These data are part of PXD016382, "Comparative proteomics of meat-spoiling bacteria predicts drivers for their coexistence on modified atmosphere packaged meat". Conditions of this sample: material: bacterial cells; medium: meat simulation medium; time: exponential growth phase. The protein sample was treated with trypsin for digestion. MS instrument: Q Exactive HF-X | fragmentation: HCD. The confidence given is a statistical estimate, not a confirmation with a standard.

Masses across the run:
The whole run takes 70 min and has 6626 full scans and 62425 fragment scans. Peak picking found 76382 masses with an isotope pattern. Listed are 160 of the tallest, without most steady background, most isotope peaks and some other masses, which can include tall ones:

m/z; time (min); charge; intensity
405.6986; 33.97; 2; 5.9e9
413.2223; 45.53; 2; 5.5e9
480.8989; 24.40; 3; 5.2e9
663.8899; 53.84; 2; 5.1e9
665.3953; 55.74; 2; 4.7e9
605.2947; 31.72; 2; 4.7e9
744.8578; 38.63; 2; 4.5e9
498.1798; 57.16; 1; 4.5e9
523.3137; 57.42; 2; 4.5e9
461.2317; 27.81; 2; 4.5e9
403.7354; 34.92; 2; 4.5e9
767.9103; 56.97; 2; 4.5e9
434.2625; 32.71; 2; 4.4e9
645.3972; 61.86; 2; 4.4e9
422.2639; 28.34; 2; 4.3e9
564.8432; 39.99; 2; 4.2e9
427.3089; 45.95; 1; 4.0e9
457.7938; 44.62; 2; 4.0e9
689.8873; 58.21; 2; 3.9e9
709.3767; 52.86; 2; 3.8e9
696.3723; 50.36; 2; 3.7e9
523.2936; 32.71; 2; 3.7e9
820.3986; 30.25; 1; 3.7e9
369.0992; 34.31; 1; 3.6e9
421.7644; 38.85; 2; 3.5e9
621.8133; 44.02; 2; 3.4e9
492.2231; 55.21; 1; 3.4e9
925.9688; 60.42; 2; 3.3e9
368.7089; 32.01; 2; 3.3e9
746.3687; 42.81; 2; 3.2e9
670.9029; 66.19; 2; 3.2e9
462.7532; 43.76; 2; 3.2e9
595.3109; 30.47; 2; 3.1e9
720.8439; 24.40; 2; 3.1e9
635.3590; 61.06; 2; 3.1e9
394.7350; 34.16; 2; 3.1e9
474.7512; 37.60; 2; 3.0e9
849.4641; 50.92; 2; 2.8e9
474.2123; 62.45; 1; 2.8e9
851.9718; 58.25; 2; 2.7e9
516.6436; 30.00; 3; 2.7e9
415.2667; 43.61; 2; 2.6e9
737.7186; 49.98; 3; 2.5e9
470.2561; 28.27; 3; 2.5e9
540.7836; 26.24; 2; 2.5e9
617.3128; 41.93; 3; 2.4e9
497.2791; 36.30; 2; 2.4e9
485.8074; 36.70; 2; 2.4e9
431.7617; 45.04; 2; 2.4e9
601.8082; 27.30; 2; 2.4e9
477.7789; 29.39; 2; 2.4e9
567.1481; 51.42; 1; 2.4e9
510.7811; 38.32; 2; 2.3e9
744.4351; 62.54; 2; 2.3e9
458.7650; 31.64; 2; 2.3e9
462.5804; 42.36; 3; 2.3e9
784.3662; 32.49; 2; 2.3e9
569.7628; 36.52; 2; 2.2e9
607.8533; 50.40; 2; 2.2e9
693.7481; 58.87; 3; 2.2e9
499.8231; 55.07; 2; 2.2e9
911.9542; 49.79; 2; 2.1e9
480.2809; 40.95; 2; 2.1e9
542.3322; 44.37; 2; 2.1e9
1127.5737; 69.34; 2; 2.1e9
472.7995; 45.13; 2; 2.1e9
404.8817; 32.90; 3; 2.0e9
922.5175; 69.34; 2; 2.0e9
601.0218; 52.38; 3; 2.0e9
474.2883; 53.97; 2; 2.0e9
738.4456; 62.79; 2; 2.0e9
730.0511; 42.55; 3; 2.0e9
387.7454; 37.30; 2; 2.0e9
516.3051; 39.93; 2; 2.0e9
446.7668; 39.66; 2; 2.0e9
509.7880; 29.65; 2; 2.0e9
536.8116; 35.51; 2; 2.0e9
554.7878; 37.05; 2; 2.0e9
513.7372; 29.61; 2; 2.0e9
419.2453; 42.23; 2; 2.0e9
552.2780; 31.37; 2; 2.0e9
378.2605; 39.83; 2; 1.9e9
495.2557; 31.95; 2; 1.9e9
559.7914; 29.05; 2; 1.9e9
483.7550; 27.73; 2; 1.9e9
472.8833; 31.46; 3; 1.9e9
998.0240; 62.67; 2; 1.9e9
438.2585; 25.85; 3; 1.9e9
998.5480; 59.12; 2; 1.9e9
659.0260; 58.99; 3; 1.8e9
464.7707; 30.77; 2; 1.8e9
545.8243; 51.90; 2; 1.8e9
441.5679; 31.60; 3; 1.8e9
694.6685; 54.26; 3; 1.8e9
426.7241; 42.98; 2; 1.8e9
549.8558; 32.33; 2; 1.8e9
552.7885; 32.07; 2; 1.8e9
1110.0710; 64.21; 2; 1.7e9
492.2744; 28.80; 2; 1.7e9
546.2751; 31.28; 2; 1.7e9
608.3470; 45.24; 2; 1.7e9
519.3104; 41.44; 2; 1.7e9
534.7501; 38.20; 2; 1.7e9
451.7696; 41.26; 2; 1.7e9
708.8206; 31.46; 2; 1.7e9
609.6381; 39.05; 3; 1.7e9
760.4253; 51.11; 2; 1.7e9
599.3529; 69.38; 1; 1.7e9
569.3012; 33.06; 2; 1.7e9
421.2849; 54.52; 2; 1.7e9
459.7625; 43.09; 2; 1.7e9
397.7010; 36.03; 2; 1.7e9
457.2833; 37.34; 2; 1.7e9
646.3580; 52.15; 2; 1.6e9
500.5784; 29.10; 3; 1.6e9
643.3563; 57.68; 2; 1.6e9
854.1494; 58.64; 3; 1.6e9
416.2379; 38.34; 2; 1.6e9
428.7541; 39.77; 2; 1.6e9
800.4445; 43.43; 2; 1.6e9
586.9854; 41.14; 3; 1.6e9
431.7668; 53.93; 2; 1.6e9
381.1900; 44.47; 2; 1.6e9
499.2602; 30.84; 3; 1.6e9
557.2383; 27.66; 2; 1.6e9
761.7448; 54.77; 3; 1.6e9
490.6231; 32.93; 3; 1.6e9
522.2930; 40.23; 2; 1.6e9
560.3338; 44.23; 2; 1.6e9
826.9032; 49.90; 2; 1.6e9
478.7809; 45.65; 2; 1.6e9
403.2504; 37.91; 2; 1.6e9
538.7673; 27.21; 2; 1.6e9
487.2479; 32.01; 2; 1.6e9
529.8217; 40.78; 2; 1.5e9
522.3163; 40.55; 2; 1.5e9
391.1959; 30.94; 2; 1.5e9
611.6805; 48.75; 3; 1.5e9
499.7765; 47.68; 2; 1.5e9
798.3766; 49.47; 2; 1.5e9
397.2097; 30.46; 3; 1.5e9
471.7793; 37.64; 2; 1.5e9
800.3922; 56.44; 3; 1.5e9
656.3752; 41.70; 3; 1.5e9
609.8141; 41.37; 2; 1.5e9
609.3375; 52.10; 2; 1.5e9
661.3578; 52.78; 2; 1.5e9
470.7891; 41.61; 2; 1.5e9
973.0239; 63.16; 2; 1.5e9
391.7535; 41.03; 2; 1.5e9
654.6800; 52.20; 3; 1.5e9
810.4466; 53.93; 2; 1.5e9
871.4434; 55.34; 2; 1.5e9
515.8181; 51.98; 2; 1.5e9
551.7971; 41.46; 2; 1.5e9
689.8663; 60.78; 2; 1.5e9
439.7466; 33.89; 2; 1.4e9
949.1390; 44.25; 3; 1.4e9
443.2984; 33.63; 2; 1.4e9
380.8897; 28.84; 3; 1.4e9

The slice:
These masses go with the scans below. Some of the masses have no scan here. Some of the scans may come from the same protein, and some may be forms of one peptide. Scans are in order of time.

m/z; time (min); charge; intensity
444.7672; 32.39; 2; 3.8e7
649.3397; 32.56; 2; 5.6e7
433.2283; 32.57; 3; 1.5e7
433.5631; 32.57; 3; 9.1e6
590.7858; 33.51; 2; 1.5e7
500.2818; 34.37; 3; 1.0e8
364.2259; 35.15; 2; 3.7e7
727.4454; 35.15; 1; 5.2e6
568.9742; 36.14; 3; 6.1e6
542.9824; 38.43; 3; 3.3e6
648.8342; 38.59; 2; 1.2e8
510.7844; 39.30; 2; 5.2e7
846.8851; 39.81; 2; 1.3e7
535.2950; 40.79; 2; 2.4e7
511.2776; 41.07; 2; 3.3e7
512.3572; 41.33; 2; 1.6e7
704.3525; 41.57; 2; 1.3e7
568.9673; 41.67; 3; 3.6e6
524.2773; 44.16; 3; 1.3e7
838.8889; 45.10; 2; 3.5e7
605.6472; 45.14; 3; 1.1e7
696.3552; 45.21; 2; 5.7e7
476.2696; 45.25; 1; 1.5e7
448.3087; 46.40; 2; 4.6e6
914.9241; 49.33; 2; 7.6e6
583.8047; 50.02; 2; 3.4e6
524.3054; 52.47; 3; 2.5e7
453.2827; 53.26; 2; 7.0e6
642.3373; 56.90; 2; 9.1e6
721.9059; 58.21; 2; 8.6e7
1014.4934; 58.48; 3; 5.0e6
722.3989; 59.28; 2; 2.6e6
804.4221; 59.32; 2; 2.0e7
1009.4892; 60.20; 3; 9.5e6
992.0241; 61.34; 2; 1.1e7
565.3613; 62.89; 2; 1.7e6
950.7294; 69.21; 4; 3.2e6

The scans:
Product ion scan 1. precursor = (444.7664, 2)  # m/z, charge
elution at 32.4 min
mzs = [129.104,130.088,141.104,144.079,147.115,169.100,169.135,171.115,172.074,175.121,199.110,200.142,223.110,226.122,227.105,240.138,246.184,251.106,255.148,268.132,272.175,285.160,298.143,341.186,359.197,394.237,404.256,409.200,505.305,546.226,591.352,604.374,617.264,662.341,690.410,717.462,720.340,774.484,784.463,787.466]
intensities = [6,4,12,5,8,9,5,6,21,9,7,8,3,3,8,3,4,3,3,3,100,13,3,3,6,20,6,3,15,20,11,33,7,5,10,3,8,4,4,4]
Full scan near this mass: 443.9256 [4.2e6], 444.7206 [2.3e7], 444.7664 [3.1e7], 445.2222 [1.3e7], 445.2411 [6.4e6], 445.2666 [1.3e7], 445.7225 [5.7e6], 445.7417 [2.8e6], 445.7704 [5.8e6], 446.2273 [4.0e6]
Proposed sequence: NGIVTSAVK, probability 99%
From: Tex family protein (RAK27_02240, A0AAW9K2F2)
Interpreted peaks:
ion	m/z
y1 +K	147.115
y2 +V	246.184
y4 +SA	404.256
y5 +T	505.305
y6 +V	604.374
y7 +I	717.462
y8 +G	774.484
b2 +NG	172.074
b3 +I	285.160
y1-H2O	129.104
y1-NH3	130.088
b3-NH3	268.132
a2	144.079
internal VTSA	359.197

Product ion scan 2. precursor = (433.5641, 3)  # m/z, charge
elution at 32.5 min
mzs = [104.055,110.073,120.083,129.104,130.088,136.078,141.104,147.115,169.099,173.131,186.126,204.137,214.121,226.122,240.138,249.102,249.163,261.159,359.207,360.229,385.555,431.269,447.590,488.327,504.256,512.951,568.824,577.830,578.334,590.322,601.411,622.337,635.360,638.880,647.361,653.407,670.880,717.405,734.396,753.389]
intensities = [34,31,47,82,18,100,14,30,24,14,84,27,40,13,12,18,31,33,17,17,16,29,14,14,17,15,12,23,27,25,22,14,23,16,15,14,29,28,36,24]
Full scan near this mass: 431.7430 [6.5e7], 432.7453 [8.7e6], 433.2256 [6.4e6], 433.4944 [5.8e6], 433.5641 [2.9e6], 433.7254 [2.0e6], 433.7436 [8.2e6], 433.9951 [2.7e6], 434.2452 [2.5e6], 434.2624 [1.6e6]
Proposed sequence: EKGGQYGFAVNK with an M+1 precursor, probability 99%
From: Amino acid ABC transporter substrate-binding protein/permease (RAK27_02840, A0AAW9K1D5)
Interpreted peaks:
ion	m/z
y1 +K	147.115
y2 +N	261.159
y3 +V	360.229
y4 +A	431.269
y5 +F	578.334
y6 +G	635.360
y1-H2O	129.104
y1-NH3	130.088
b2-H2O	240.138
F immonium	120.083
Y immonium	136.078

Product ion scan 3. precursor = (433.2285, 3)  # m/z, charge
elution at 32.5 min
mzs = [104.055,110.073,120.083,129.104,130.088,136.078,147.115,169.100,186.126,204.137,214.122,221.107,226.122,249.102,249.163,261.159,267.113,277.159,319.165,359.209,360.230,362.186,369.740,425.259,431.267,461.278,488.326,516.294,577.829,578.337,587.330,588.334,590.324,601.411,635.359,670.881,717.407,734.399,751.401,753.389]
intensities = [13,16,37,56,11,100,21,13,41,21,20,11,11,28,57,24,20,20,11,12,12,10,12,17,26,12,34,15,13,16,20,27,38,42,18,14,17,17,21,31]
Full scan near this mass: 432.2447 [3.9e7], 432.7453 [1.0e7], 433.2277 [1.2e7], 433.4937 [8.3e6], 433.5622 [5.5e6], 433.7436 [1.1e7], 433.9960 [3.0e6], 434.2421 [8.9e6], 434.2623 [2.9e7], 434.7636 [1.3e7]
Proposed sequence: EKGGQYGFAVNK, probability 99%
From: Amino acid ABC transporter substrate-binding protein/permease (RAK27_02840, A0AAW9K1D5)
Interpreted peaks:
ion	m/z
y1 +K	147.115
y2 +N	261.159
y3 +V	360.230
y4 +A	431.267
y5 +F	578.337
y6 +G	635.359
y1-H2O	129.104
y1-NH3	130.088
F immonium	120.083
Y immonium	136.078

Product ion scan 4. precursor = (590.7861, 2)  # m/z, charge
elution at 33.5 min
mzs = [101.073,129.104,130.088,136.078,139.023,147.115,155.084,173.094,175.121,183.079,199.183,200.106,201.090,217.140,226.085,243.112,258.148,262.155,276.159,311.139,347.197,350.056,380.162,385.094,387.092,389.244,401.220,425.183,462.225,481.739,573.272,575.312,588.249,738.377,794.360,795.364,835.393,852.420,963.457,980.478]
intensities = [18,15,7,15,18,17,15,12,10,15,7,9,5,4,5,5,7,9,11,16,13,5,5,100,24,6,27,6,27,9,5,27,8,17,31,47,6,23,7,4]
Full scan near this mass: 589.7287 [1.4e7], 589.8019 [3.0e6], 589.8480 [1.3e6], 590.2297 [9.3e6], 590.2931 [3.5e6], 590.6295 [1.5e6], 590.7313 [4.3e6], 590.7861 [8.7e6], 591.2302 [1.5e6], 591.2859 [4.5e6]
Proposed sequence: EAQNYLDAEK, probability 99%
From: Tex family protein (RAK27_02240, A0AAW9K2F2)
Interpreted peaks:
ion	m/z
y1 +K	147.115
y2 +E	276.159
y3 +A	347.197
y4 +D	462.225
y5 +L	575.312
y6 +Y	738.377
y7 +N	852.420
y8 +Q	980.478
b2 +EA	201.090
y1-H2O	129.104
y1-NH3	130.088
y2-H2O	258.148
y7-NH3	835.393
y8-NH3	963.457
y8-H2O++	481.739
b2-H2O	183.079
b3-H2O	311.139
b4-H2O	425.183
b5-H2O	588.249
a2	173.094
internal AQ	200.106
internal QN	243.112
Q immonium	101.073
Y immonium	136.078

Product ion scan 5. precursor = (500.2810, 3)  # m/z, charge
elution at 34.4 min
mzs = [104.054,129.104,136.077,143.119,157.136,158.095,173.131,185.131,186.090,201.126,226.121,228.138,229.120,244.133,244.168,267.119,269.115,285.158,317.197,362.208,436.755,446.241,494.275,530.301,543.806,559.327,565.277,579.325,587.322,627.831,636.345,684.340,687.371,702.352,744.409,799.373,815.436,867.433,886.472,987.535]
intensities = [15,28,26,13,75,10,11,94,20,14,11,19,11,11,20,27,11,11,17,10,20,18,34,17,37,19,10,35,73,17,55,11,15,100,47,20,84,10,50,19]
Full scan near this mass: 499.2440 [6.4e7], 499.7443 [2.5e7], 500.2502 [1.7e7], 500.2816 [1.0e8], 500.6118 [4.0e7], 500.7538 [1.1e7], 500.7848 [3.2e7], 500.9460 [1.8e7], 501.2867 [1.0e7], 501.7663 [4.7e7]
Proposed sequence: GGINAVDKGQLEAAR, probability 90%
From: Amino acid ABC transporter substrate-binding protein/permease (RAK27_02840, A0AAW9K1D5)
Interpreted peaks:
ion	m/z
y3 +AAR	317.197
y4 +E	446.241
y5 +L	559.327
y7 +GQ	744.409
y8++ +K	436.755
y9 +D	987.535
y10++ +V	543.806
y11++ +A	579.325
y12++ +N	636.345
b3 +GGI	228.138
y1-NH3	158.095
y12-NH3++	627.831
parent-H2O+++	494.275
internal GIN	285.158

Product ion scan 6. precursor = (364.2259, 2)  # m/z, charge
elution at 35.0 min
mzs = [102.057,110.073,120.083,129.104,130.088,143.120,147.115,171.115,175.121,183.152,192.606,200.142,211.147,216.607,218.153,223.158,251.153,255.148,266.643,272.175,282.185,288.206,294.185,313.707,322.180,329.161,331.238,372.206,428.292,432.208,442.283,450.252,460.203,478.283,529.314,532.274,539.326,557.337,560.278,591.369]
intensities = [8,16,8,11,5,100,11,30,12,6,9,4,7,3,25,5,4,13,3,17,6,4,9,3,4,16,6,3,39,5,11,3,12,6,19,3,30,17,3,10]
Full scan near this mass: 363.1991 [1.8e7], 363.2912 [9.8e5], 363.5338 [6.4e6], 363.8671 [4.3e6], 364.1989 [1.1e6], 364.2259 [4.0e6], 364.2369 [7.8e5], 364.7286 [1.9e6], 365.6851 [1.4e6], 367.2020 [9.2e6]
Proposed sequence: GLEPLAK, probability 90%
From: Tex family protein (RAK27_02240, A0AAW9K2F2)
Interpreted peaks:
ion	m/z
y1 +K	147.115
y2 +A	218.153
y3 +L	331.238
y4 +P	428.292
y5 +E	557.337
b2 +GL	171.115
y1-H2O	129.104
y1-NH3	130.088
y2-H2O	200.142
y5-H2O	539.326
a2	143.120
internal PL-CO	183.152
internal PL	211.147
internal PLA	282.185
E immonium	102.057
Likely co-fragmented peptide: GRDMVSGLPR, 3+, precursor 363.20. Ions: y1 175.121, y2 272.175, b3 329.161, y4 442.283, b4 460.203, y5 529.314

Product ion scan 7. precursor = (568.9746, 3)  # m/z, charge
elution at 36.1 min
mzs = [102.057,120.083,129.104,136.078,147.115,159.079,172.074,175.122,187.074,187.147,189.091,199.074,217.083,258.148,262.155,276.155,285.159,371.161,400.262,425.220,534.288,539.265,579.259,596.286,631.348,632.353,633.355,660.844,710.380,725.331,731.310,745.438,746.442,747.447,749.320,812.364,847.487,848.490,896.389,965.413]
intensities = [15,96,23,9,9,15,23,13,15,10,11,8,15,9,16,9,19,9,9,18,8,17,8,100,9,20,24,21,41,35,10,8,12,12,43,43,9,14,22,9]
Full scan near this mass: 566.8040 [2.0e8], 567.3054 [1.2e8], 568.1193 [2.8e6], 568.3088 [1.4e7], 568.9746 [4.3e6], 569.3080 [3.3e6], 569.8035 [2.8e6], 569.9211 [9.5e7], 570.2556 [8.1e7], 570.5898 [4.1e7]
Proposed sequence: NGIVTSAVKDAEKDEK with an M+1 precursor, probability 90%
From: Tex family protein (RAK27_02240, A0AAW9K2F2)
Interpreted peaks:
ion	m/z
y1 +K	147.115
y2 +E	276.155
y12++	660.844
y13++ +V	710.380
b2 +NG	172.074
b3 +I	285.159
y1-H2O	129.104
y2-H2O	258.148
E immonium	102.057

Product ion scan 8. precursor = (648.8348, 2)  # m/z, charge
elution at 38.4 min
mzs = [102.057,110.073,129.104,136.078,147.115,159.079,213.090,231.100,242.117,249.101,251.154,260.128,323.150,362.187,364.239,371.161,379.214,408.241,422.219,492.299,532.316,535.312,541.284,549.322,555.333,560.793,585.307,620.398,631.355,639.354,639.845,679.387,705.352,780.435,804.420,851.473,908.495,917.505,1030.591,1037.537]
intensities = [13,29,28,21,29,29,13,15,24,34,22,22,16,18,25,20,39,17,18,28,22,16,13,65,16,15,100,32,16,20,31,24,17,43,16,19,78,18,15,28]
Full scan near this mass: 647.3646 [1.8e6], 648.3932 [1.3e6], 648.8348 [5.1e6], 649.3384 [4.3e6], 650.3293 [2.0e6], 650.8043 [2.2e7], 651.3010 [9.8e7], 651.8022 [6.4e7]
Proposed sequence: TGTEGATFANSIK, probability 99%
From: Amino acid ABC transporter substrate-binding protein/permease (RAK27_02840, A0AAW9K1D5)
Interpreted peaks:
ion	m/z
y1 +K	147.115
y5	532.316
y6 +F	679.387
y7 +T	780.435
y8 +A	851.473
y9 +G	908.495
y10 +E	1037.537
b2 +TG	159.079
b3 +T	260.128
y1-H2O	129.104
y11-H2O++	560.793
b3-H2O	242.117
b4-H2O	371.161
E immonium	102.057

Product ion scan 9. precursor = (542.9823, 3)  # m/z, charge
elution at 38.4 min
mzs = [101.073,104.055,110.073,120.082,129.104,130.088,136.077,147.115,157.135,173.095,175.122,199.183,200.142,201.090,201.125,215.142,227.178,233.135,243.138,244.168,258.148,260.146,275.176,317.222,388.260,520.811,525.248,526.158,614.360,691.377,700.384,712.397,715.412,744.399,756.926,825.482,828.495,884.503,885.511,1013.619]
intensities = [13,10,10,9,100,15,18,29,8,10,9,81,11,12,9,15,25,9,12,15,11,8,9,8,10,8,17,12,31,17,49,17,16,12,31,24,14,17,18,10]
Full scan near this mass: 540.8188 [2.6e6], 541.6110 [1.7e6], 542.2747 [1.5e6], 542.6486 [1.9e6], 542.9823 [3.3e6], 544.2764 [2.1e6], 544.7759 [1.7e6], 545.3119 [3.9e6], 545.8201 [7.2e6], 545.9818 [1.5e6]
Proposed sequence: IIEEQGKLTPELQK with an M+1 precursor, probability 99%
From: Tex family protein (RAK27_02240, A0AAW9K2F2)
Interpreted peaks:
ion	m/z
y1 +K	147.115
y2 +Q	275.176
y3 +L	388.260
y5 +PE	614.360
y6 +T	715.412
y7 +L	828.495
y9 +GK	1013.619
y12++ +EEQ	700.384
y13++ +I	756.926
b2 +II	227.178
y1-H2O	129.104
y1-NH3	130.088
y2-NH3	258.148
y12-H2O++	691.377
a2	199.183
internal LT	215.142
internal IE	243.138
Q immonium	101.073

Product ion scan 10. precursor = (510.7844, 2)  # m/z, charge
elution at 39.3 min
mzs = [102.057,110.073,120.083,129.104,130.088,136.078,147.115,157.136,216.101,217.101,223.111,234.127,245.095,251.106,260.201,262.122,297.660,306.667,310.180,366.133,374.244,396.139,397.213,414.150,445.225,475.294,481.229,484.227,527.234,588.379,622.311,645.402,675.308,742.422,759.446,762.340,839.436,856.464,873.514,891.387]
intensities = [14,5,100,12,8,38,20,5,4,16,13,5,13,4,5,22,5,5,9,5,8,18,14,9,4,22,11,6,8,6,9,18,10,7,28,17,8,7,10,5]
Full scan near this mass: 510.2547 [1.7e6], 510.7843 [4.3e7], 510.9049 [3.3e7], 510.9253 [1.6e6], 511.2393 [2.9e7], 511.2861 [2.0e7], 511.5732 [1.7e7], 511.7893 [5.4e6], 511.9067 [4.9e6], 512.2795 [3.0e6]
Proposed sequence: FNNGLTNLK, probability 99%
From: Amino acid ABC transporter substrate-binding protein/permease (RAK27_02840, A0AAW9K1D5)
Interpreted peaks:
ion	m/z
y1 +K	147.115
y2 +L	260.201
y3 +N	374.244
y4 +T	475.294
y5 +L	588.379
y6 +G	645.402
y7 +N	759.446
b2 +FN	262.122
y1-H2O	129.104
y1-NH3	130.088
y7-NH3	742.422
y8-NH3	856.464
b2-NH3	245.095
a2	234.127
internal TN	216.101
F immonium	120.083
Likely co-fragmented peptide: EM(ox)HLLESYDSYK, 3+, precursor 510.90. Ions: y2 310.180, y3 397.213, b3 414.150, b4 527.234, y5 675.308, y6 762.340, y7 891.387

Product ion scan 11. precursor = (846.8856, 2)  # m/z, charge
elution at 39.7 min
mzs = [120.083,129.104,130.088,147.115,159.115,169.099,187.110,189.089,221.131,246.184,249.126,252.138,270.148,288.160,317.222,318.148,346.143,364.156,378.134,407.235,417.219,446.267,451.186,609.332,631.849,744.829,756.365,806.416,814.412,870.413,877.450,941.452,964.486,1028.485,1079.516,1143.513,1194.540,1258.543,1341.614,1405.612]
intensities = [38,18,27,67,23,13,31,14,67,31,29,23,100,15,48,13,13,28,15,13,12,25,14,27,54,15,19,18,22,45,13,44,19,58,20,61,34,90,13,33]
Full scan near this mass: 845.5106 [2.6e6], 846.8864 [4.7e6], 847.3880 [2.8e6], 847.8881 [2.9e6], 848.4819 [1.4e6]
Proposed sequence: VSTFDDSANM(ox)YEAVK, probability 99%
From: Amino acid ABC transporter substrate-binding protein/permease (RAK27_02840, A0AAW9K1D5)
Interpreted peaks:
ion	m/z
y1 +K	147.115
y2 +V	246.184
y3 +A	317.222
y4 +E	446.267
y5 +Y	609.332
y6 +M(ox)	756.365
y7 +N	870.413
y8 +A	941.452
y9 +S	1028.485
y10 +D	1143.513
y11 +D	1258.543
y12 +F	1405.612
b2 +VS	187.110
b3 +T	288.160
y1-H2O	129.104
y1-NH3	130.088
y7-CH4SO	806.416
y8-CH4SO	877.450
y9-CH4SO	964.486
y10-CH4SO	1079.516
y11-CH4SO	1194.540
y12-CH4SO	1341.614
y13-H2O++	744.829
b2-H2O	169.099
b3-H2O	270.148
b4-H2O	417.219
a2	159.115
internal ST	189.089
internal TF-CO	221.131
internal TF	249.126
internal TFD-H2O	346.143
internal TFD	364.156
internal FDD	378.134
internal STFD	451.186
F immonium	120.083

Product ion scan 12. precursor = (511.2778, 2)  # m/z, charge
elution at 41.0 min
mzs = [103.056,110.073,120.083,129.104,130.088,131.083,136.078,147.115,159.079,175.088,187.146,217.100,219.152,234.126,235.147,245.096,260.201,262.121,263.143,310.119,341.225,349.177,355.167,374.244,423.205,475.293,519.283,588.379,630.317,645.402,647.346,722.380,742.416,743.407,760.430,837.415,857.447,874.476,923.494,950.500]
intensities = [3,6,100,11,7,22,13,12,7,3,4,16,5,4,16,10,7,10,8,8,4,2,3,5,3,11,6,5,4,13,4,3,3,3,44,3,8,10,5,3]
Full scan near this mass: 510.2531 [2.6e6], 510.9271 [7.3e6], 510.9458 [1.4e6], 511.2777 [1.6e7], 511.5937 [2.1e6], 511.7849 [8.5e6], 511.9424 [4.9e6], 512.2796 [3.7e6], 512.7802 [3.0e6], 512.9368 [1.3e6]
Proposed sequence: FNDGLTNLK, probability 99%
From: Amino acid ABC transporter substrate-binding protein/permease (RAK27_02840, A0AAW9K1D5) (or a close relative)
Interpreted peaks:
ion	m/z
y1 +K	147.115
y2 +L	260.201
y3 +N	374.244
y4 +T	475.293
y5 +L	588.379
y6 +G	645.402
y7 +D	760.430
y8 +N	874.476
b2 +FN	262.121
y1-H2O	129.104
y1-NH3	130.088
y7-H2O	742.416
y7-NH3	743.407
y8-NH3	857.447
b2-NH3	245.096
a2	234.126
F immonium	120.083

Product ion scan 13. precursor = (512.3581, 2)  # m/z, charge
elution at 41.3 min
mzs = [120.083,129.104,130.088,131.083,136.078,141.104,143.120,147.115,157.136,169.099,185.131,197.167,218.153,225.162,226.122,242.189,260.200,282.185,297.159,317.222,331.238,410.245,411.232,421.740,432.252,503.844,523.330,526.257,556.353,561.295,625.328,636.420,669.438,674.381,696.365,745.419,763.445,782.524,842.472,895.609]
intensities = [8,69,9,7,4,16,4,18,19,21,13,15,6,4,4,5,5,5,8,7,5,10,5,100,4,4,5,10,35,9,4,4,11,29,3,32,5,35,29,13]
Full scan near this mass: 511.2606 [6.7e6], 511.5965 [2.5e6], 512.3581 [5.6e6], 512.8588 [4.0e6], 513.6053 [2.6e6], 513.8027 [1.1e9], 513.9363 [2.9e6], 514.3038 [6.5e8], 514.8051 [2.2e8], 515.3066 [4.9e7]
Proposed sequence: KIILPQAIK, probability 99%
From: Amino acid ABC transporter substrate-binding protein/permease (RAK27_02840, A0AAW9K1D5)
Interpreted peaks:
ion	m/z
y1 +K	147.115
y2 +I	260.200
y3 +A	331.238
y5 +PQ	556.353
y6 +L	669.438
y7 +I	782.524
y8 +I	895.609
b2 +KI	242.189
y1-H2O	129.104
y1-NH3	130.088
b2-NH3	225.162
parent-NH3++	503.844
internal PQA	297.159
internal LPQA	410.245

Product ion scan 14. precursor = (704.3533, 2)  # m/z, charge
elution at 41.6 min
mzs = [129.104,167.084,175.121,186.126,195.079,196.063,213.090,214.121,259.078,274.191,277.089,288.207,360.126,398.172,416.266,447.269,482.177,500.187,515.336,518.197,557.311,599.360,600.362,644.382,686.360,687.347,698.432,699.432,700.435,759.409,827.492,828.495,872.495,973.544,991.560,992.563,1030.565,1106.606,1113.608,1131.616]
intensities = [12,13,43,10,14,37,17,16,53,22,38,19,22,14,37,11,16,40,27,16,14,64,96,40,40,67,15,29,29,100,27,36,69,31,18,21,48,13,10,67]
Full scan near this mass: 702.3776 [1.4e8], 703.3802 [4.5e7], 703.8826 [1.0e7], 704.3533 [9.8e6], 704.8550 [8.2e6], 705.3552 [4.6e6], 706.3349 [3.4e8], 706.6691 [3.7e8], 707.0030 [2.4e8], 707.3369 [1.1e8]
Proposed sequence: EM(ox)TGTLDEVQIR, probability 99%
From: Tex family protein (RAK27_02240, A0AAW9K2F2)
Interpreted peaks:
ion	m/z
y1 +R	175.121
y2 +I	288.207
y3 +Q	416.266
y4 +V	515.336
y5 +E	644.382
y6 +D	759.409
y7 +L	872.495
y8 +T	973.544
y9 +G	1030.565
y10 +T	1131.616
b2 +EM(ox)	277.089
y10-H2O	1113.608
y10-H2O++	557.311
b2-CH4SO	213.090
b2-H2O	259.078
b3-H2O	360.126
b5-H2O	518.197

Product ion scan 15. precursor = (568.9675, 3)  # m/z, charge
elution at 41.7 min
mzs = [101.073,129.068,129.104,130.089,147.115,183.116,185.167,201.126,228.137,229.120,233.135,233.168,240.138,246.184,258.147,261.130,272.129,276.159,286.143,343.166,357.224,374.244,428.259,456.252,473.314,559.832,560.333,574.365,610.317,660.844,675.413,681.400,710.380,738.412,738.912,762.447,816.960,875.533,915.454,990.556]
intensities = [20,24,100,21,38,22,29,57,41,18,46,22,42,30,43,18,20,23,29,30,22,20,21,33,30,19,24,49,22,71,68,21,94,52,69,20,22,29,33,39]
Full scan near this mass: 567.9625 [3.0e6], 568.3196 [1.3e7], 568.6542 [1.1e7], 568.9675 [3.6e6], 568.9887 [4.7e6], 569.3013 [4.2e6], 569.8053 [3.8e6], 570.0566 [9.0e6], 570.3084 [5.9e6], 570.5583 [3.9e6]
Proposed sequence: N(deam)GIVTSAVKDAEKDEK, probability 90%
From: Tex family protein (RAK27_02240, A0AAW9K2F2)
Interpreted peaks:
ion	m/z
y1 +K	147.115
y2 +E	276.159
y11++	610.317
y12++ +T	660.844
y13++ +V	710.380
b3 +N(deam)GI	286.143
y1-H2O	129.104
y1-NH3	130.089
a3	258.147

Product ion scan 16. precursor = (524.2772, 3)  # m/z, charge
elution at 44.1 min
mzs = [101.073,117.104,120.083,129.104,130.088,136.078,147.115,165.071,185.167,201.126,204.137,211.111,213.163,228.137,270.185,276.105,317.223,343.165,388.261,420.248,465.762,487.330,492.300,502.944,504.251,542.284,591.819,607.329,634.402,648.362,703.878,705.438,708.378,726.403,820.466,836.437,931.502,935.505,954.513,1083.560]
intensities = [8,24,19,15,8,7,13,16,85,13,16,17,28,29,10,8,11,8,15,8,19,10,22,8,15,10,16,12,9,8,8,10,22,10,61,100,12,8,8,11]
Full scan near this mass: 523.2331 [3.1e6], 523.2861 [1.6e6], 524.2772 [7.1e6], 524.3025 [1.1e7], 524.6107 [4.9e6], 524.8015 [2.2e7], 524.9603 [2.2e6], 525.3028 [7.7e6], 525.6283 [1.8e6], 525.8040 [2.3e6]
Proposed sequence: M(ox)QLVEDLYRPYK, probability 99%
From: Tex family protein (RAK27_02240, A0AAW9K2F2)
Interpreted peaks:
ion	m/z
y1 +K	147.115
y5	726.403
y6++ +L	420.248
y7 +D	954.513
y8 +E	1083.560
y8++	542.284
y9++ +V	591.819
y10++ +L	648.362
b2 +M(ox)Q	276.105
y1-H2O	129.104
y1-NH3	130.088
y11-NH3++	703.878
parent-CH4SO+++	502.944
Q immonium	101.073
Y immonium	136.078
Likely co-fragmented peptide: VQDAFVAIGK, 2+, precursor 524.30. Ions: y2 204.137, b2 228.137, y3 317.223, b3 343.165, y4 388.261, y5 487.330, y6 634.402, y7 705.438, y8 820.466

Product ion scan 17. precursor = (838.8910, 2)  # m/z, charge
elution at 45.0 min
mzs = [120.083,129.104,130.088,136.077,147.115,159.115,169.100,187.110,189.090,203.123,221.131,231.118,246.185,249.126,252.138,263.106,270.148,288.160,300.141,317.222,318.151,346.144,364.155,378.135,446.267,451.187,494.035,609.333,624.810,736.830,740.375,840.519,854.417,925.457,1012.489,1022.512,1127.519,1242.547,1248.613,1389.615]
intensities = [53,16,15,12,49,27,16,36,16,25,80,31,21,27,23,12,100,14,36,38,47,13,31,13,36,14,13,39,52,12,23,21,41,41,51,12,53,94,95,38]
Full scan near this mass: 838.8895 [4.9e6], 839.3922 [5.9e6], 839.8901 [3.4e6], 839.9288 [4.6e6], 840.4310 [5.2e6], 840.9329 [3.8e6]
Compared with scan 11, this peptide measures about 15.99 Da lighter. Recurring here: scan 11's b2, b3, y1, y2, y3, y4 and y5. Moved by the same mass: scan 11's y6 to 740.375, y7 to 854.417, y8 to 925.457, y9 to 1012.489, y10 to 1127.519.
Proposed sequence: VSTFDDSANMYEAVK, probability 99%
From: Amino acid ABC transporter substrate-binding protein/permease (RAK27_02840, A0AAW9K1D5)
Interpreted peaks:
ion	m/z
y1 +K	147.115
y2 +V	246.185
y3 +A	317.222
y4 +E	446.267
y5 +Y	609.333
y6 +M	740.375
y7 +N	854.417
y8 +A	925.457
y9 +S	1012.489
y10 +D	1127.519
y11 +D	1242.547
y12 +F	1389.615
b2 +VS	187.110
b3 +T	288.160
y1-H2O	129.104
y1-NH3	130.088
y13-H2O++	736.830
b2-H2O	169.100
b3-H2O	270.148
a2	159.115
internal ST	189.090
internal TF-CO	221.131
internal TF	249.126
internal FD	263.106
internal TFD-H2O	346.144
internal TFD	364.155
internal FDD	378.135
internal STFD	451.187
F immonium	120.083
Y immonium	136.077

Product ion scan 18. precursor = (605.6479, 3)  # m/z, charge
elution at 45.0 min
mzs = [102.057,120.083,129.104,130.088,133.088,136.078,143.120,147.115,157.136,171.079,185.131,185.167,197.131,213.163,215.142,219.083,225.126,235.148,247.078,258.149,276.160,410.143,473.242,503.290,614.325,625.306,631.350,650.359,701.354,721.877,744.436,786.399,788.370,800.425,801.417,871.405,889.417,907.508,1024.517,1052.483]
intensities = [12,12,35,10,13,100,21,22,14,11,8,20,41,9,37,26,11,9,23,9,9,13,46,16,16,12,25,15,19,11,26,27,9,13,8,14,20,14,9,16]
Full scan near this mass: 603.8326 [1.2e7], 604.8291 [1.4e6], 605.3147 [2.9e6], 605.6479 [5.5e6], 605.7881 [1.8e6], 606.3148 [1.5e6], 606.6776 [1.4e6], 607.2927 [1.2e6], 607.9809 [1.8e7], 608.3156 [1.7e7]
Proposed sequence: EIEDRYTYLQNLEK with an M+1 precursor, probability 99%
From: Tex family protein (RAK27_02240, A0AAW9K2F2)
Interpreted peaks:
ion	m/z
y1 +K	147.115
y2 +E	276.160
y4 +NL	503.290
y5 +Q	631.350
y6 +L	744.436
y7 +Y	907.508
y11++	721.877
y12++ +E	786.399
y1-H2O	129.104
y1-NH3	130.088
y2-H2O	258.149
y5-NH3	614.325
b2-H2O	225.126
b5-H2O	625.306
b6-H2O	788.370
b7-H2O	889.417
b8-H2O	1052.483
a1	102.057
a2	215.142
Y immonium	136.078

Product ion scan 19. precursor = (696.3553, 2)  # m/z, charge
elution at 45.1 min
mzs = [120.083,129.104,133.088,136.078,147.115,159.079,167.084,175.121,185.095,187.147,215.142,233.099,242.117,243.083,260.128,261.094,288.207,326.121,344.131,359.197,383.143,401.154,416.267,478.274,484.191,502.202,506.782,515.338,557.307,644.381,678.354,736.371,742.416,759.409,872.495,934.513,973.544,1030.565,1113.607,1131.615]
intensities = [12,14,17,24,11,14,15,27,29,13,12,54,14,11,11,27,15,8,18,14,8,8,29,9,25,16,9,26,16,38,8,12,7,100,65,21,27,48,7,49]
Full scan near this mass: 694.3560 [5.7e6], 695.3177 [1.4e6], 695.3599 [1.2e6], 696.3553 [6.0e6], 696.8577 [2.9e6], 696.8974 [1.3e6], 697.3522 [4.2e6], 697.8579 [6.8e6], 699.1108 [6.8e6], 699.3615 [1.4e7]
Relative to scan 14, this peptide measures about 16.00 Da lighter. The peaks in common include that scan's y3, y4, y5, y6, y7, y8, y9 and y10. Shifted by that mass: scan 14's b2 to 261.094.
Proposed sequence: EMTGTLDEVQIR, probability 99%
From: Tex family protein (RAK27_02240, A0AAW9K2F2)
Interpreted peaks:
ion	m/z
y1 +R	175.121
y2 +I	288.207
y3 +Q	416.267
y4 +V	515.338
y5 +E	644.381
y6 +D	759.409
y7 +L	872.495
y8 +T	973.544
y9 +G	1030.565
y10 +T	1131.615
b2 +EM	261.094
y8-H2O++	478.274
y9-H2O++	506.782
y10-H2O	1113.607
y10-H2O++	557.307
b2-H2O	243.083
b3-H2O	344.131
b4-H2O	401.154
b5-H2O	502.202
a2	233.099
internal TG	159.079
internal TL-CO	187.147
internal TL	215.142
internal TGT-H2O	242.117
internal TGT	260.128

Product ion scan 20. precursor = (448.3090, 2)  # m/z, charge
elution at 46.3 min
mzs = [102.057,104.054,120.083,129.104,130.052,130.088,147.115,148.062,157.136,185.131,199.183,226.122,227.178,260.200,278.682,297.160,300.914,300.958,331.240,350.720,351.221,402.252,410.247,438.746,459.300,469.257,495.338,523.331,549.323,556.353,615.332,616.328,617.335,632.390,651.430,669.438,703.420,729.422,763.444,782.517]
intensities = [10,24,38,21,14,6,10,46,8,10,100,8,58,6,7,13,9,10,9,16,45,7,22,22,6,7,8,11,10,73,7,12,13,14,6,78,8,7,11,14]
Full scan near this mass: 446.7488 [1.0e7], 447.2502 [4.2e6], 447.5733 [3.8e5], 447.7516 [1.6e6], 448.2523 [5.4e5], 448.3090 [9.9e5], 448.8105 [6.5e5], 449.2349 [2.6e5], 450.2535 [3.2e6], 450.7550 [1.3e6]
Relative to scan 13, the neutral mass is about 128.10 Da lighter. Shared peaks include scan 13's y1, y2, y3, y5, y6 and y7.
Proposed sequence: IILPQAIK, probability 99%
From: Amino acid ABC transporter substrate-binding protein/permease (RAK27_02840, A0AAW9K1D5)
Interpreted peaks:
ion	m/z
y1 +K	147.115
y2 +I	260.200
y3 +A	331.240
y4 +Q	459.300
y5 +P	556.353
y5++	278.682
y6 +L	669.438
y7 +I	782.517
b2 +II	227.178
y1-H2O	129.104
y1-NH3	130.088
a2	199.183
internal AI-CO	157.136
internal AI	185.131
internal PQ	226.122
internal PQA	297.160
internal LPQA	410.247

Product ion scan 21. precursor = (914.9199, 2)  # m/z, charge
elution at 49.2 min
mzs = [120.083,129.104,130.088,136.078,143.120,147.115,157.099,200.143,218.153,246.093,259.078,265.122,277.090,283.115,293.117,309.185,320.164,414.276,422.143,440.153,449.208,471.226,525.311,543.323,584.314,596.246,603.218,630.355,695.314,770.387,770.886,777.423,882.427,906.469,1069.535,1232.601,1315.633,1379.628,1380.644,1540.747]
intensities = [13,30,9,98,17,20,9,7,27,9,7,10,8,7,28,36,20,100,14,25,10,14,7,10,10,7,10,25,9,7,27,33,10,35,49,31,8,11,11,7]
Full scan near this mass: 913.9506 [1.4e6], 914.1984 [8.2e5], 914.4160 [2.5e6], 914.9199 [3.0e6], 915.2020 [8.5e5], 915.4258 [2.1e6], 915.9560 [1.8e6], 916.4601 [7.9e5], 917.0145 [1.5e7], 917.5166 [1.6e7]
Proposed sequence: GVYEM(ox)YYEFSEPVAK with an M+1 precursor, probability 99%
From: Tex family protein (RAK27_02240, A0AAW9K2F2)
Interpreted peaks:
ion	m/z
y1 +K	147.115
y2 +A	218.153
y4 +PV	414.276
y5 +E	543.323
y6 +S	630.355
y7 +F	777.423
y8 +E	906.469
y9 +Y	1069.535
y10 +Y	1232.601
y11 +M(ox)	1379.628
b2 +GV	157.099
b3 +Y	320.164
b4 +E	449.208
b5 +M(ox)	596.246
y1-NH3	130.088
y2-H2O	200.143
y5-H2O	525.311
y11-CH4SO	1315.633
b6-CH4SO	695.314
a2	129.104
parent-CH4SO++	882.427
internal EM(ox)-H2O	259.078
internal YE-CO	265.122
internal EM(ox)	277.090
internal YE	293.117
internal YEM(ox)-H2O	422.143
internal YEM(ox)	440.153
internal YEM(ox)Y	603.218
F immonium	120.083
Y immonium	136.078

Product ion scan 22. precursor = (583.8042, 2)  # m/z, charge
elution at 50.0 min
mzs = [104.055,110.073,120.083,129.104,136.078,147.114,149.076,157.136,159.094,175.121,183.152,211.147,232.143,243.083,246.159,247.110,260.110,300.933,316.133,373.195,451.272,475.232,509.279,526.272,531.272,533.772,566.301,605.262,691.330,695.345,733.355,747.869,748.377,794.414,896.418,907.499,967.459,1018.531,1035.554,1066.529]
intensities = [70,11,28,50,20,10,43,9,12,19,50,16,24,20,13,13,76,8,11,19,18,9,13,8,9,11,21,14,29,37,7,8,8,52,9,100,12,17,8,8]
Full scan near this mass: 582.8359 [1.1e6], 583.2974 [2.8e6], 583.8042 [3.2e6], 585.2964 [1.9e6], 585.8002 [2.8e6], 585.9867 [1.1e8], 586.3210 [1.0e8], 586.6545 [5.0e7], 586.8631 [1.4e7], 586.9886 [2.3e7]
Proposed sequence: MQLVEDLYR, probability 99%
From: Tex family protein (RAK27_02240, A0AAW9K2F2)
Interpreted peaks:
ion	m/z
y1 +R	175.121
y3 +LY	451.272
y4 +D	566.301
y5 +E	695.345
y6 +V	794.414
y7 +L	907.499
y8 +Q	1035.554
b2 +MQ	260.110
b3 +L	373.195
y8-NH3	1018.531
y8-H2O++	509.279
b2-NH3	243.083
M immonium	104.055
Y immonium	136.078

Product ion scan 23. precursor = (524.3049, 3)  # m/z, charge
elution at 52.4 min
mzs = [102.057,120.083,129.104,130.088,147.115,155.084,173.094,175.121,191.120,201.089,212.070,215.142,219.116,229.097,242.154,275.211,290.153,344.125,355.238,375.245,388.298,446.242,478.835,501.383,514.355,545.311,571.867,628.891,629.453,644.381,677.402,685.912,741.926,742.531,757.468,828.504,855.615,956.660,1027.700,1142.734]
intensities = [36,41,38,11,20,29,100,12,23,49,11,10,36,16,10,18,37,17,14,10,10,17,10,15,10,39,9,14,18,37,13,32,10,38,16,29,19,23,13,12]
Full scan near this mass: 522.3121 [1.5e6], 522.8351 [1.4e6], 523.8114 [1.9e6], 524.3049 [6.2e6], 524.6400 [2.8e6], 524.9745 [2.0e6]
Proposed sequence: AENNDATILQLLKK, probability 99%
From: Tex family protein (RAK27_02240, A0AAW9K2F2)
Interpreted peaks:
ion	m/z
y1 +K	147.115
y2 +K	275.211
y3 +L	388.298
y4 +L	501.383
y6 +LQ	742.531
y7 +I	855.615
y8 +T	956.660
y8++	478.835
y9 +A	1027.700
y9++	514.355
y10 +D	1142.734
y10++	571.867
y11++ +N	628.891
y12++ +N	685.912
b2 +AE	201.089
y1-H2O	129.104
y1-NH3	130.088
y12-NH3++	677.402
y13-NH3++	741.926
a2	173.094
internal TI	215.142
internal NN	229.097
internal LQ	242.154
internal NND	344.125
internal ILQ	355.238
E immonium	102.057
Likely co-fragmented peptide: FAALVVVGDR, 2+, precursor 523.81. Ions: y1 175.121, b2 219.116, b3 290.153, y4 446.242, y5 545.311, y6 644.381, b8 757.468, y8 828.504

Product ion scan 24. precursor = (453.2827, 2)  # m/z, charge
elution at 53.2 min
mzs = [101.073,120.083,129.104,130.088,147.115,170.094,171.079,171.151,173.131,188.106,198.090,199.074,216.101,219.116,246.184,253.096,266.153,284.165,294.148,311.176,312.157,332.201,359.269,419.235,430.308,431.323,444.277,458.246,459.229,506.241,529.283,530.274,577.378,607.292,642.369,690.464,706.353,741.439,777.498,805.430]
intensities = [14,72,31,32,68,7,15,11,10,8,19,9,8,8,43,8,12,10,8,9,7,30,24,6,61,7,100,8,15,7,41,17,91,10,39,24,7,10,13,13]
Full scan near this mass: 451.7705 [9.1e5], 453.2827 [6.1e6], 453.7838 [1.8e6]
Proposed sequence: QSIFALVK, probability 99%
From: Amino acid ABC transporter substrate-binding protein/permease (RAK27_02840, A0AAW9K1D5)
Interpreted peaks:
ion	m/z
y1 +K	147.115
y2 +V	246.184
y3 +L	359.269
y4 +A	430.308
y5 +F	577.378
y6 +I	690.464
y7 +S	777.498
b2 +QS	216.101
y1-H2O	129.104
y1-NH3	130.088
b2-H2O	198.090
b2-NH3	199.074
b3-H2O	311.176
b3-NH3	312.157
b4-H2O	458.246
b4-NH3	459.229
b5-H2O	529.283
b5-NH3	530.274
b6-H2O	642.369
b7-H2O	741.439
a1	101.073
a2	188.106
parent-H2O++	444.277
internal FA	219.116
internal IFA	332.201
internal SIFA	419.235
F immonium	120.083

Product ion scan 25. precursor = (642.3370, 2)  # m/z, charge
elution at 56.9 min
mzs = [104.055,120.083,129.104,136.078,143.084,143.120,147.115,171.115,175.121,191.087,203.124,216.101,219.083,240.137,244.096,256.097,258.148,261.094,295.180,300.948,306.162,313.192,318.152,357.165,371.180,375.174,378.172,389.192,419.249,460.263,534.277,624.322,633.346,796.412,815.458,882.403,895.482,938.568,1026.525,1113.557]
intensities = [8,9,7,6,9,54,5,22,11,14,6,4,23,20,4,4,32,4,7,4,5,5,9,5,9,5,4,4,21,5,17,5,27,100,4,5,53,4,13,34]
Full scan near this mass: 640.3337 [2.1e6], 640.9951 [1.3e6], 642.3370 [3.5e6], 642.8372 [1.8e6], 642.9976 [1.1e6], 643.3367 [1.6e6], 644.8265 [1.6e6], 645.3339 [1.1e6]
Proposed sequence: GISMVYVDIMR, probability 99%
From: Amino acid ABC transporter substrate-binding protein/permease (RAK27_02840, A0AAW9K1D5)
Interpreted peaks:
ion	m/z
y1 +R	175.121
y2 +M	306.162
y3 +I	419.249
y4 +D	534.277
y5 +V	633.346
y6 +Y	796.412
y7 +V	895.482
y8 +M	1026.525
y9 +S	1113.557
b2 +GI	171.115
b3 +S	258.148
b4 +M	389.192
b3-H2O	240.137
b4-H2O	371.180
a2	143.120
internal SM-CO	191.087
internal SM	219.083
internal SMV	318.152
internal YVD	378.172
M immonium	104.055
Y immonium	136.078

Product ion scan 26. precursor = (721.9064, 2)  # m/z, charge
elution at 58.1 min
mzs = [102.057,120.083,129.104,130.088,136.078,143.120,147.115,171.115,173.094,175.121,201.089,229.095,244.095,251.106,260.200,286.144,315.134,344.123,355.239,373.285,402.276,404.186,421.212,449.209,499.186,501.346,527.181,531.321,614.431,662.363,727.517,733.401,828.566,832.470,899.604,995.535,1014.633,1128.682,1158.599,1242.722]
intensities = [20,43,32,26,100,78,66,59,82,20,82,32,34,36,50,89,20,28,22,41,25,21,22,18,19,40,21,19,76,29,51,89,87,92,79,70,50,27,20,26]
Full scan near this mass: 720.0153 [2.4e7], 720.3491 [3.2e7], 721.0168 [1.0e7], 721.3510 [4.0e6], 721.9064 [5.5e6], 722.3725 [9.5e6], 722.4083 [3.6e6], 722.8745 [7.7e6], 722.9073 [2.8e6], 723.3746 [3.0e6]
Against scan 23, the neutral mass is about 128.09 Da lighter. Shared peaks include scan 23's b2 and y1. Shifted by that mass: that scan's y3 to 260.200 (y2 here), y4 to 373.285 (y3 here), y6 to 614.431 (y5 here), y7 to 727.517 (y6 here), y8 to 828.566 (y7 here).
Proposed sequence: AENNDATILQLLK, probability 99%
From: Tex family protein (RAK27_02240, A0AAW9K2F2)
Interpreted peaks:
ion	m/z
y1 +K	147.115
y2 +L	260.200
y3 +L	373.285
y4 +Q	501.346
y5 +L	614.431
y6 +I	727.517
y7 +T	828.566
y8 +A	899.604
y9 +D	1014.633
y10 +N	1128.682
y11 +N	1242.722
b2 +AE	201.089
b3 +N	315.134
y1-H2O	129.104
y1-NH3	130.088
b5-NH3	527.181
a2	173.094
internal NN	229.095
internal EN	244.095
internal NND	344.123
internal ILQ	355.239
E immonium	102.057
Likely co-fragmented peptide: GLDYYVAMEAALK, 2+, precursor 722.37. Ions: b2 171.115, b3 286.144, y4 402.276, b4 449.209, y5 531.321, y6 662.363, y7 733.401, y8 832.470, y9 995.535, y10 1158.599

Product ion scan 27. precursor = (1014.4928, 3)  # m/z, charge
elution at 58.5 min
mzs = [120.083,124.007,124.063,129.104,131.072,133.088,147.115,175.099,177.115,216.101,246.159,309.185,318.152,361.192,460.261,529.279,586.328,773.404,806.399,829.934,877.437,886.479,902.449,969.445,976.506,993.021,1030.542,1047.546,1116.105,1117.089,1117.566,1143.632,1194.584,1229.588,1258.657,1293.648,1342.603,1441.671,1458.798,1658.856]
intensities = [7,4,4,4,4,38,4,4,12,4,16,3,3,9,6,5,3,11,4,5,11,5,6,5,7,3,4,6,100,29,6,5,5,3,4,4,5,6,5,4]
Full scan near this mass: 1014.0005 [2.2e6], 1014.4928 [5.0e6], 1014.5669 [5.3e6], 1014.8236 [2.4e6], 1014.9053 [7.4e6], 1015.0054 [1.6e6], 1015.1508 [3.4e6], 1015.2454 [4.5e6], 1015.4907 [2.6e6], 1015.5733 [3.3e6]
Proposed sequence: KQTFDFSDPYFESGVVM(ox)AVADTNDTIK, probability 90%
From: Amino acid ABC transporter substrate-binding protein/permease (RAK27_02840, A0AAW9K1D5)
Interpreted peaks:
ion	m/z
y1 +K	147.115
y7	806.399
y8 +A	877.437
y9 +V	976.506
y10 +A	1047.546
y11 +M(ox)	1194.584
y12 +V	1293.648
b8	969.445
y1-H2O	129.104
F immonium	120.083

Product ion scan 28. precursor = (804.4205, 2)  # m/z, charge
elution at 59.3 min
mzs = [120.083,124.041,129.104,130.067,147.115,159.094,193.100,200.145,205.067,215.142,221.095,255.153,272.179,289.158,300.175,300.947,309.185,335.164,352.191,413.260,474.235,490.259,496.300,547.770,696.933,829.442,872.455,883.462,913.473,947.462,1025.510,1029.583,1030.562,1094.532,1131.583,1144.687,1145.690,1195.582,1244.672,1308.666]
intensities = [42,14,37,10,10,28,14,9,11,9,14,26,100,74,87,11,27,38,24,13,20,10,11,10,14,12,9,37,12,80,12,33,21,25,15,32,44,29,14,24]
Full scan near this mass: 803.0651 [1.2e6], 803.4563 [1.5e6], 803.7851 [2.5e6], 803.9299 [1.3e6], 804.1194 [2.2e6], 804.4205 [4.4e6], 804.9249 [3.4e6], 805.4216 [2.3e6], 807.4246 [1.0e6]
Proposed sequence: WLLTFPM(ox)NVDVEK, probability 99%
From: Tex family protein (RAK27_02240, A0AAW9K2F2)
Interpreted peaks:
ion	m/z
y1 +K	147.115
y4 +DVE	490.259
y6++ +NV	352.191
y8 +PM(ox)	947.462
y8++	474.235
y9 +F	1094.532
y9++	547.770
y10 +T	1195.582
y11 +L	1308.666
b2 +WL	300.175
b3 +L	413.260
y1-H2O	129.104
y8-CH4SO	883.462
y10-CH4SO	1131.583
y11-CH4SO	1244.672
b4-H2O	496.300
a2	272.179
internal LT	215.142
F immonium	120.083
W immonium	159.094

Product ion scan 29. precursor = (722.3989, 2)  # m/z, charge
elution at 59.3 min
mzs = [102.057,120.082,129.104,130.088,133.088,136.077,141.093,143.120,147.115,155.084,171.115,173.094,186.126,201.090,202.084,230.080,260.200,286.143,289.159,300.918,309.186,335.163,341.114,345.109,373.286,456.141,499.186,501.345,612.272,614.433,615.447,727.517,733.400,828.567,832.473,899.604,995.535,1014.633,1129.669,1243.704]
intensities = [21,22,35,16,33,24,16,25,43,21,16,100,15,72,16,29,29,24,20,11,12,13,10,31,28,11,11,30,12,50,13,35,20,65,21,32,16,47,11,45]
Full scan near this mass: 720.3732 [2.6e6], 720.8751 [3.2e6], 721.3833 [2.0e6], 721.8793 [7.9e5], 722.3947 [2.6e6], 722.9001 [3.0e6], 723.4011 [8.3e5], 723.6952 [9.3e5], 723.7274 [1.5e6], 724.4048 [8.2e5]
Against scan 26, this peptide measures about 0.99 Da heavier. Shared peaks include that scan's y2, y3, y4, y5, y6, y7, y8 and y9. Shifted by that mass: scan 26's y10 to 1129.669, y11 to 1243.704.
Proposed sequence: AENN(deam)DATILQLLK, probability 95%
From: Tex family protein (RAK27_02240, A0AAW9K2F2)
Interpreted peaks:
ion	m/z
y1 +K	147.115
y2 +L	260.200
y3 +L	373.286
y4 +Q	501.345
y5 +L	614.433
y6 +I	727.517
y7 +T	828.567
y8 +A	899.604
y9 +D	1014.633
y10 +N(deam)	1129.669
y11 +N	1243.704
b2 +AE	201.090
y1-H2O	129.104
y1-NH3	130.088
a2	173.094
internal NN(deam)-CO	202.084
internal NN(deam)	230.080
internal NN(deam)D	345.109
E immonium	102.057

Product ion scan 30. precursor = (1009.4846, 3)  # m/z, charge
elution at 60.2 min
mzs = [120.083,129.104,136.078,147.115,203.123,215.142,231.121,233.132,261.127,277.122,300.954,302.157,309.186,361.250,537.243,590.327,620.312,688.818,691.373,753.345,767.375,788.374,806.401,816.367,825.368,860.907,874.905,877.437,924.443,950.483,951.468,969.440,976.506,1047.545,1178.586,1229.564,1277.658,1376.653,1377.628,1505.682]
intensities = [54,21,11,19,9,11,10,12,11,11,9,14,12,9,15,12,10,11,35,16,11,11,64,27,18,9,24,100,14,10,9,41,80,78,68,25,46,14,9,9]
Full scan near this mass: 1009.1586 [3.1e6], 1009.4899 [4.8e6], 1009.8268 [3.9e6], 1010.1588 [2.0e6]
Proposed sequence: KQTFDFSDPYFESGVVMAVADTNDTIK with an M+1 precursor, probability 99%
From: Amino acid ABC transporter substrate-binding protein/permease (RAK27_02840, A0AAW9K1D5)
Interpreted peaks:
ion	m/z
y1 +K	147.115
y3 +TI	361.250
y5 +ND	590.327
y6 +T	691.373
y7 +D	806.401
y8 +A	877.437
y9 +V	976.506
y10 +A	1047.545
y11 +M	1178.586
y12 +V	1277.658
b5	620.312
b6 +F	767.375
b8 +SD	969.440
b10 +PY	1229.564
b11++ +F	688.818
b12 +E	1505.682
b12++	753.345
b14++ +SG	825.368
b15++ +V	874.905
b16++ +V	924.443
y1-H2O	129.104
b14-H2O++	816.367
internal VM-CO	203.123
internal TI	215.142
internal VM	231.121
internal PY-CO	233.132
internal PY	261.127
internal FE	277.122
internal VMA	302.157
internal PYFE	537.243
F immonium	120.083
Y immonium	136.078

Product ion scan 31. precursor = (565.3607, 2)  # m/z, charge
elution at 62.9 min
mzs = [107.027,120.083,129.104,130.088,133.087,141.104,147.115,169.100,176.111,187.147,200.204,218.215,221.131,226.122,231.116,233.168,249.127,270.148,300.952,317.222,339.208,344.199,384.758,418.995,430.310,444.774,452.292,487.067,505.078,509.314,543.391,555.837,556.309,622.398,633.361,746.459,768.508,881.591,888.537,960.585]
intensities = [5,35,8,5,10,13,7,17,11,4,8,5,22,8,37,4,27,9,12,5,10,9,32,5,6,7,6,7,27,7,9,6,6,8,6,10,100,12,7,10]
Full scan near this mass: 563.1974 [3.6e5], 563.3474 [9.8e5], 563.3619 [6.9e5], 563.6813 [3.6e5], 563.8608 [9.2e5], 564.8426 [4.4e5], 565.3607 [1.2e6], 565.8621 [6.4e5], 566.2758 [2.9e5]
Proposed sequence: FTIPQLLGIK, probability 99%
From: Amino acid ABC transporter substrate-binding protein/permease (RAK27_02840, A0AAW9K1D5)
Interpreted peaks:
ion	m/z
y1 +K	147.115
y3 +GI	317.222
y4 +L	430.310
y5 +L	543.391
y7 +PQ	768.508
y7++	384.758
y8 +I	881.591
b2 +FT	249.127
y1-H2O	129.104
y1-NH3	130.088
b2-H2O	231.116
b3-H2O	344.199
a2	221.131
internal PQ	226.122
internal IPQ	339.208
internal IPQL	452.292
internal PQLLG	509.314
internal PQLLGI	622.398
F immonium	120.083

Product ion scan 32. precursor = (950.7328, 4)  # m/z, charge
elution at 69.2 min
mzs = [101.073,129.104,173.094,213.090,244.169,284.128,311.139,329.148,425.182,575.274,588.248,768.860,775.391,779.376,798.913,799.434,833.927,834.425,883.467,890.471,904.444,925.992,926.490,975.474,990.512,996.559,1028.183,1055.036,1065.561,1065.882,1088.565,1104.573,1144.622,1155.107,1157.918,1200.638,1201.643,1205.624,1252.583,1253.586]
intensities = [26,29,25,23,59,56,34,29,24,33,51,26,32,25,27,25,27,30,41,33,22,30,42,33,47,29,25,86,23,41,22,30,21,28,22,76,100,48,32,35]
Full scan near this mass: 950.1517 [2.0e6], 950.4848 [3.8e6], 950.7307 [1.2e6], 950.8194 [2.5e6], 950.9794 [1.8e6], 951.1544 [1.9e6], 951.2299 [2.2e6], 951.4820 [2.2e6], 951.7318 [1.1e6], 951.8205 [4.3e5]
Proposed sequence: EAQNYLDAEKEVTTVEEALAGAHEILAESISDEPK, probability 90%
From: Tex family protein (RAK27_02240, A0AAW9K2F2)
Interpreted peaks:
ion	m/z
y2 +PK	244.169
y5 +SDE	575.274
y7 +SI	775.391
y8 +E	904.444
y9 +A	975.474
y10 +L	1088.565
y11 +I	1201.643
y16++	833.927
y17++ +L	890.471
y18++ +A	925.992
y19++ +E	990.512
y20++ +E	1055.036
y21++ +V	1104.573
y23++ +TT	1205.624
y30+++	1065.561
y32+++ +NY	1157.918
b3 +EAQ	329.148
y1-H2O	129.104
b3-H2O	311.139
b4-H2O	425.182
b5-H2O	588.248
a2	173.094
Q immonium	101.073
y16++ M+1	834.425
y18++ M+1	926.490

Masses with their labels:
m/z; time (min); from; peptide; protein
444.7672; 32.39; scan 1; NGIVTSAVK; Tex family protein (A0AAW9K2F2)
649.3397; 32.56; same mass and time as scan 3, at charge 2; EKGGQYGFAVNK; Amino acid ABC transporter substrate-binding protein/permease (A0AAW9K1D5)
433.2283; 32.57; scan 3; EKGGQYGFAVNK; Amino acid ABC transporter substrate-binding protein/permease (A0AAW9K1D5)
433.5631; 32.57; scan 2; EKGGQYGFAVNK with an M+1 precursor; Amino acid ABC transporter substrate-binding protein/permease (A0AAW9K1D5)
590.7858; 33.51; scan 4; EAQNYLDAEK; Tex family protein (A0AAW9K2F2)
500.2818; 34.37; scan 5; GGINAVDKGQLEAAR; Amino acid ABC transporter substrate-binding protein/permease (A0AAW9K1D5)
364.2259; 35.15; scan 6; GLEPLAK; Tex family protein (A0AAW9K2F2)
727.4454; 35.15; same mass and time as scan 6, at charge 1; GLEPLAK; Tex family protein (A0AAW9K2F2)
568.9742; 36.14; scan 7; NGIVTSAVKDAEKDEK with an M+1 precursor; Tex family protein (A0AAW9K2F2)
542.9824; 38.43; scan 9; IIEEQGKLTPELQK with an M+1 precursor; Tex family protein (A0AAW9K2F2)
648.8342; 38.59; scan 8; TGTEGATFANSIK; Amino acid ABC transporter substrate-binding protein/permease (A0AAW9K1D5)
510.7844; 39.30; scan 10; FNNGLTNLK; Amino acid ABC transporter substrate-binding protein/permease (A0AAW9K1D5)
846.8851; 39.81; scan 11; VSTFDDSANM(ox)YEAVK; Amino acid ABC transporter substrate-binding protein/permease (A0AAW9K1D5)
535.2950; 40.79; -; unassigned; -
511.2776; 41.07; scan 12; FNDGLTNLK; Amino acid ABC transporter substrate-binding protein/permease (A0AAW9K1D5) (or a close relative)
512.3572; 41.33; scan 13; KIILPQAIK; Amino acid ABC transporter substrate-binding protein/permease (A0AAW9K1D5)
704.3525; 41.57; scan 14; EM(ox)TGTLDEVQIR; Tex family protein (A0AAW9K2F2)
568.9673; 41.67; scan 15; N(deam)GIVTSAVKDAEKDEK; Tex family protein (A0AAW9K2F2)
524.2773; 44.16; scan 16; M(ox)QLVEDLYRPYK; Tex family protein (A0AAW9K2F2)
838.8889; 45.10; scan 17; VSTFDDSANMYEAVK; Amino acid ABC transporter substrate-binding protein/permease (A0AAW9K1D5)
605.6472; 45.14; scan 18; EIEDRYTYLQNLEK with an M+1 precursor; Tex family protein (A0AAW9K2F2)
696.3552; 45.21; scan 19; EMTGTLDEVQIR; Tex family protein (A0AAW9K2F2)
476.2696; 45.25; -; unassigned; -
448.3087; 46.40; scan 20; IILPQAIK; Amino acid ABC transporter substrate-binding protein/permease (A0AAW9K1D5)
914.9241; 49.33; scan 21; GVYEM(ox)YYEFSEPVAK with an M+1 precursor; Tex family protein (A0AAW9K2F2)
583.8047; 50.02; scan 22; MQLVEDLYR; Tex family protein (A0AAW9K2F2)
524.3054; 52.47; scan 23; AENNDATILQLLKK; Tex family protein (A0AAW9K2F2)
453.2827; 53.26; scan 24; QSIFALVK; Amino acid ABC transporter substrate-binding protein/permease (A0AAW9K1D5)
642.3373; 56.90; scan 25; GISMVYVDIMR; Amino acid ABC transporter substrate-binding protein/permease (A0AAW9K1D5)
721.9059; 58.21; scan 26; AENNDATILQLLK; Tex family protein (A0AAW9K2F2)
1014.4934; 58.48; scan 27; KQTFDFSDPYFESGVVM(ox)AVADTNDTIK; Amino acid ABC transporter substrate-binding protein/permease (A0AAW9K1D5)
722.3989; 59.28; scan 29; AENN(deam)DATILQLLK; Tex family protein (A0AAW9K2F2)
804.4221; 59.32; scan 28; WLLTFPM(ox)NVDVEK; Tex family protein (A0AAW9K2F2)
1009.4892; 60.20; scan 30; KQTFDFSDPYFESGVVMAVADTNDTIK with an M+1 precursor; Amino acid ABC transporter substrate-binding protein/permease (A0AAW9K1D5)
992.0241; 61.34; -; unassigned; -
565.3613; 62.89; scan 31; FTIPQLLGIK; Amino acid ABC transporter substrate-binding protein/permease (A0AAW9K1D5)
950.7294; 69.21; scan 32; EAQNYLDAEKEVTTVEEALAGAHEILAESISDEPK; Tex family protein (A0AAW9K2F2)

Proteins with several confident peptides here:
- Scans 1, 4, 6, 7, 9, 14, 15, 16, 18, 19, 21, 22, 23, 26, 28, 29 and 32: 14 peptides of Tex family protein (RAK27_02240, A0AAW9K2F2). These scans cover residues 2-15, 47-72, 80-93, 101-112, 126-180 and 192-222 of its 727 residues.
- Scans 2, 3, 5, 8, 10, 11, 12, 13, 17, 20, 24, 25, 27, 30 and 31: 12 peptides of Amino acid ABC transporter substrate-binding protein/permease (RAK27_02840, A0AAW9K1D5). These scans cover residues 109-135, 149-161, 168-182, 213-224, 234-242, 263-270, 314-324, 337-346, 371-385 and 397-405 of its 478 residues. 1 of the peptides could also come from a close relative.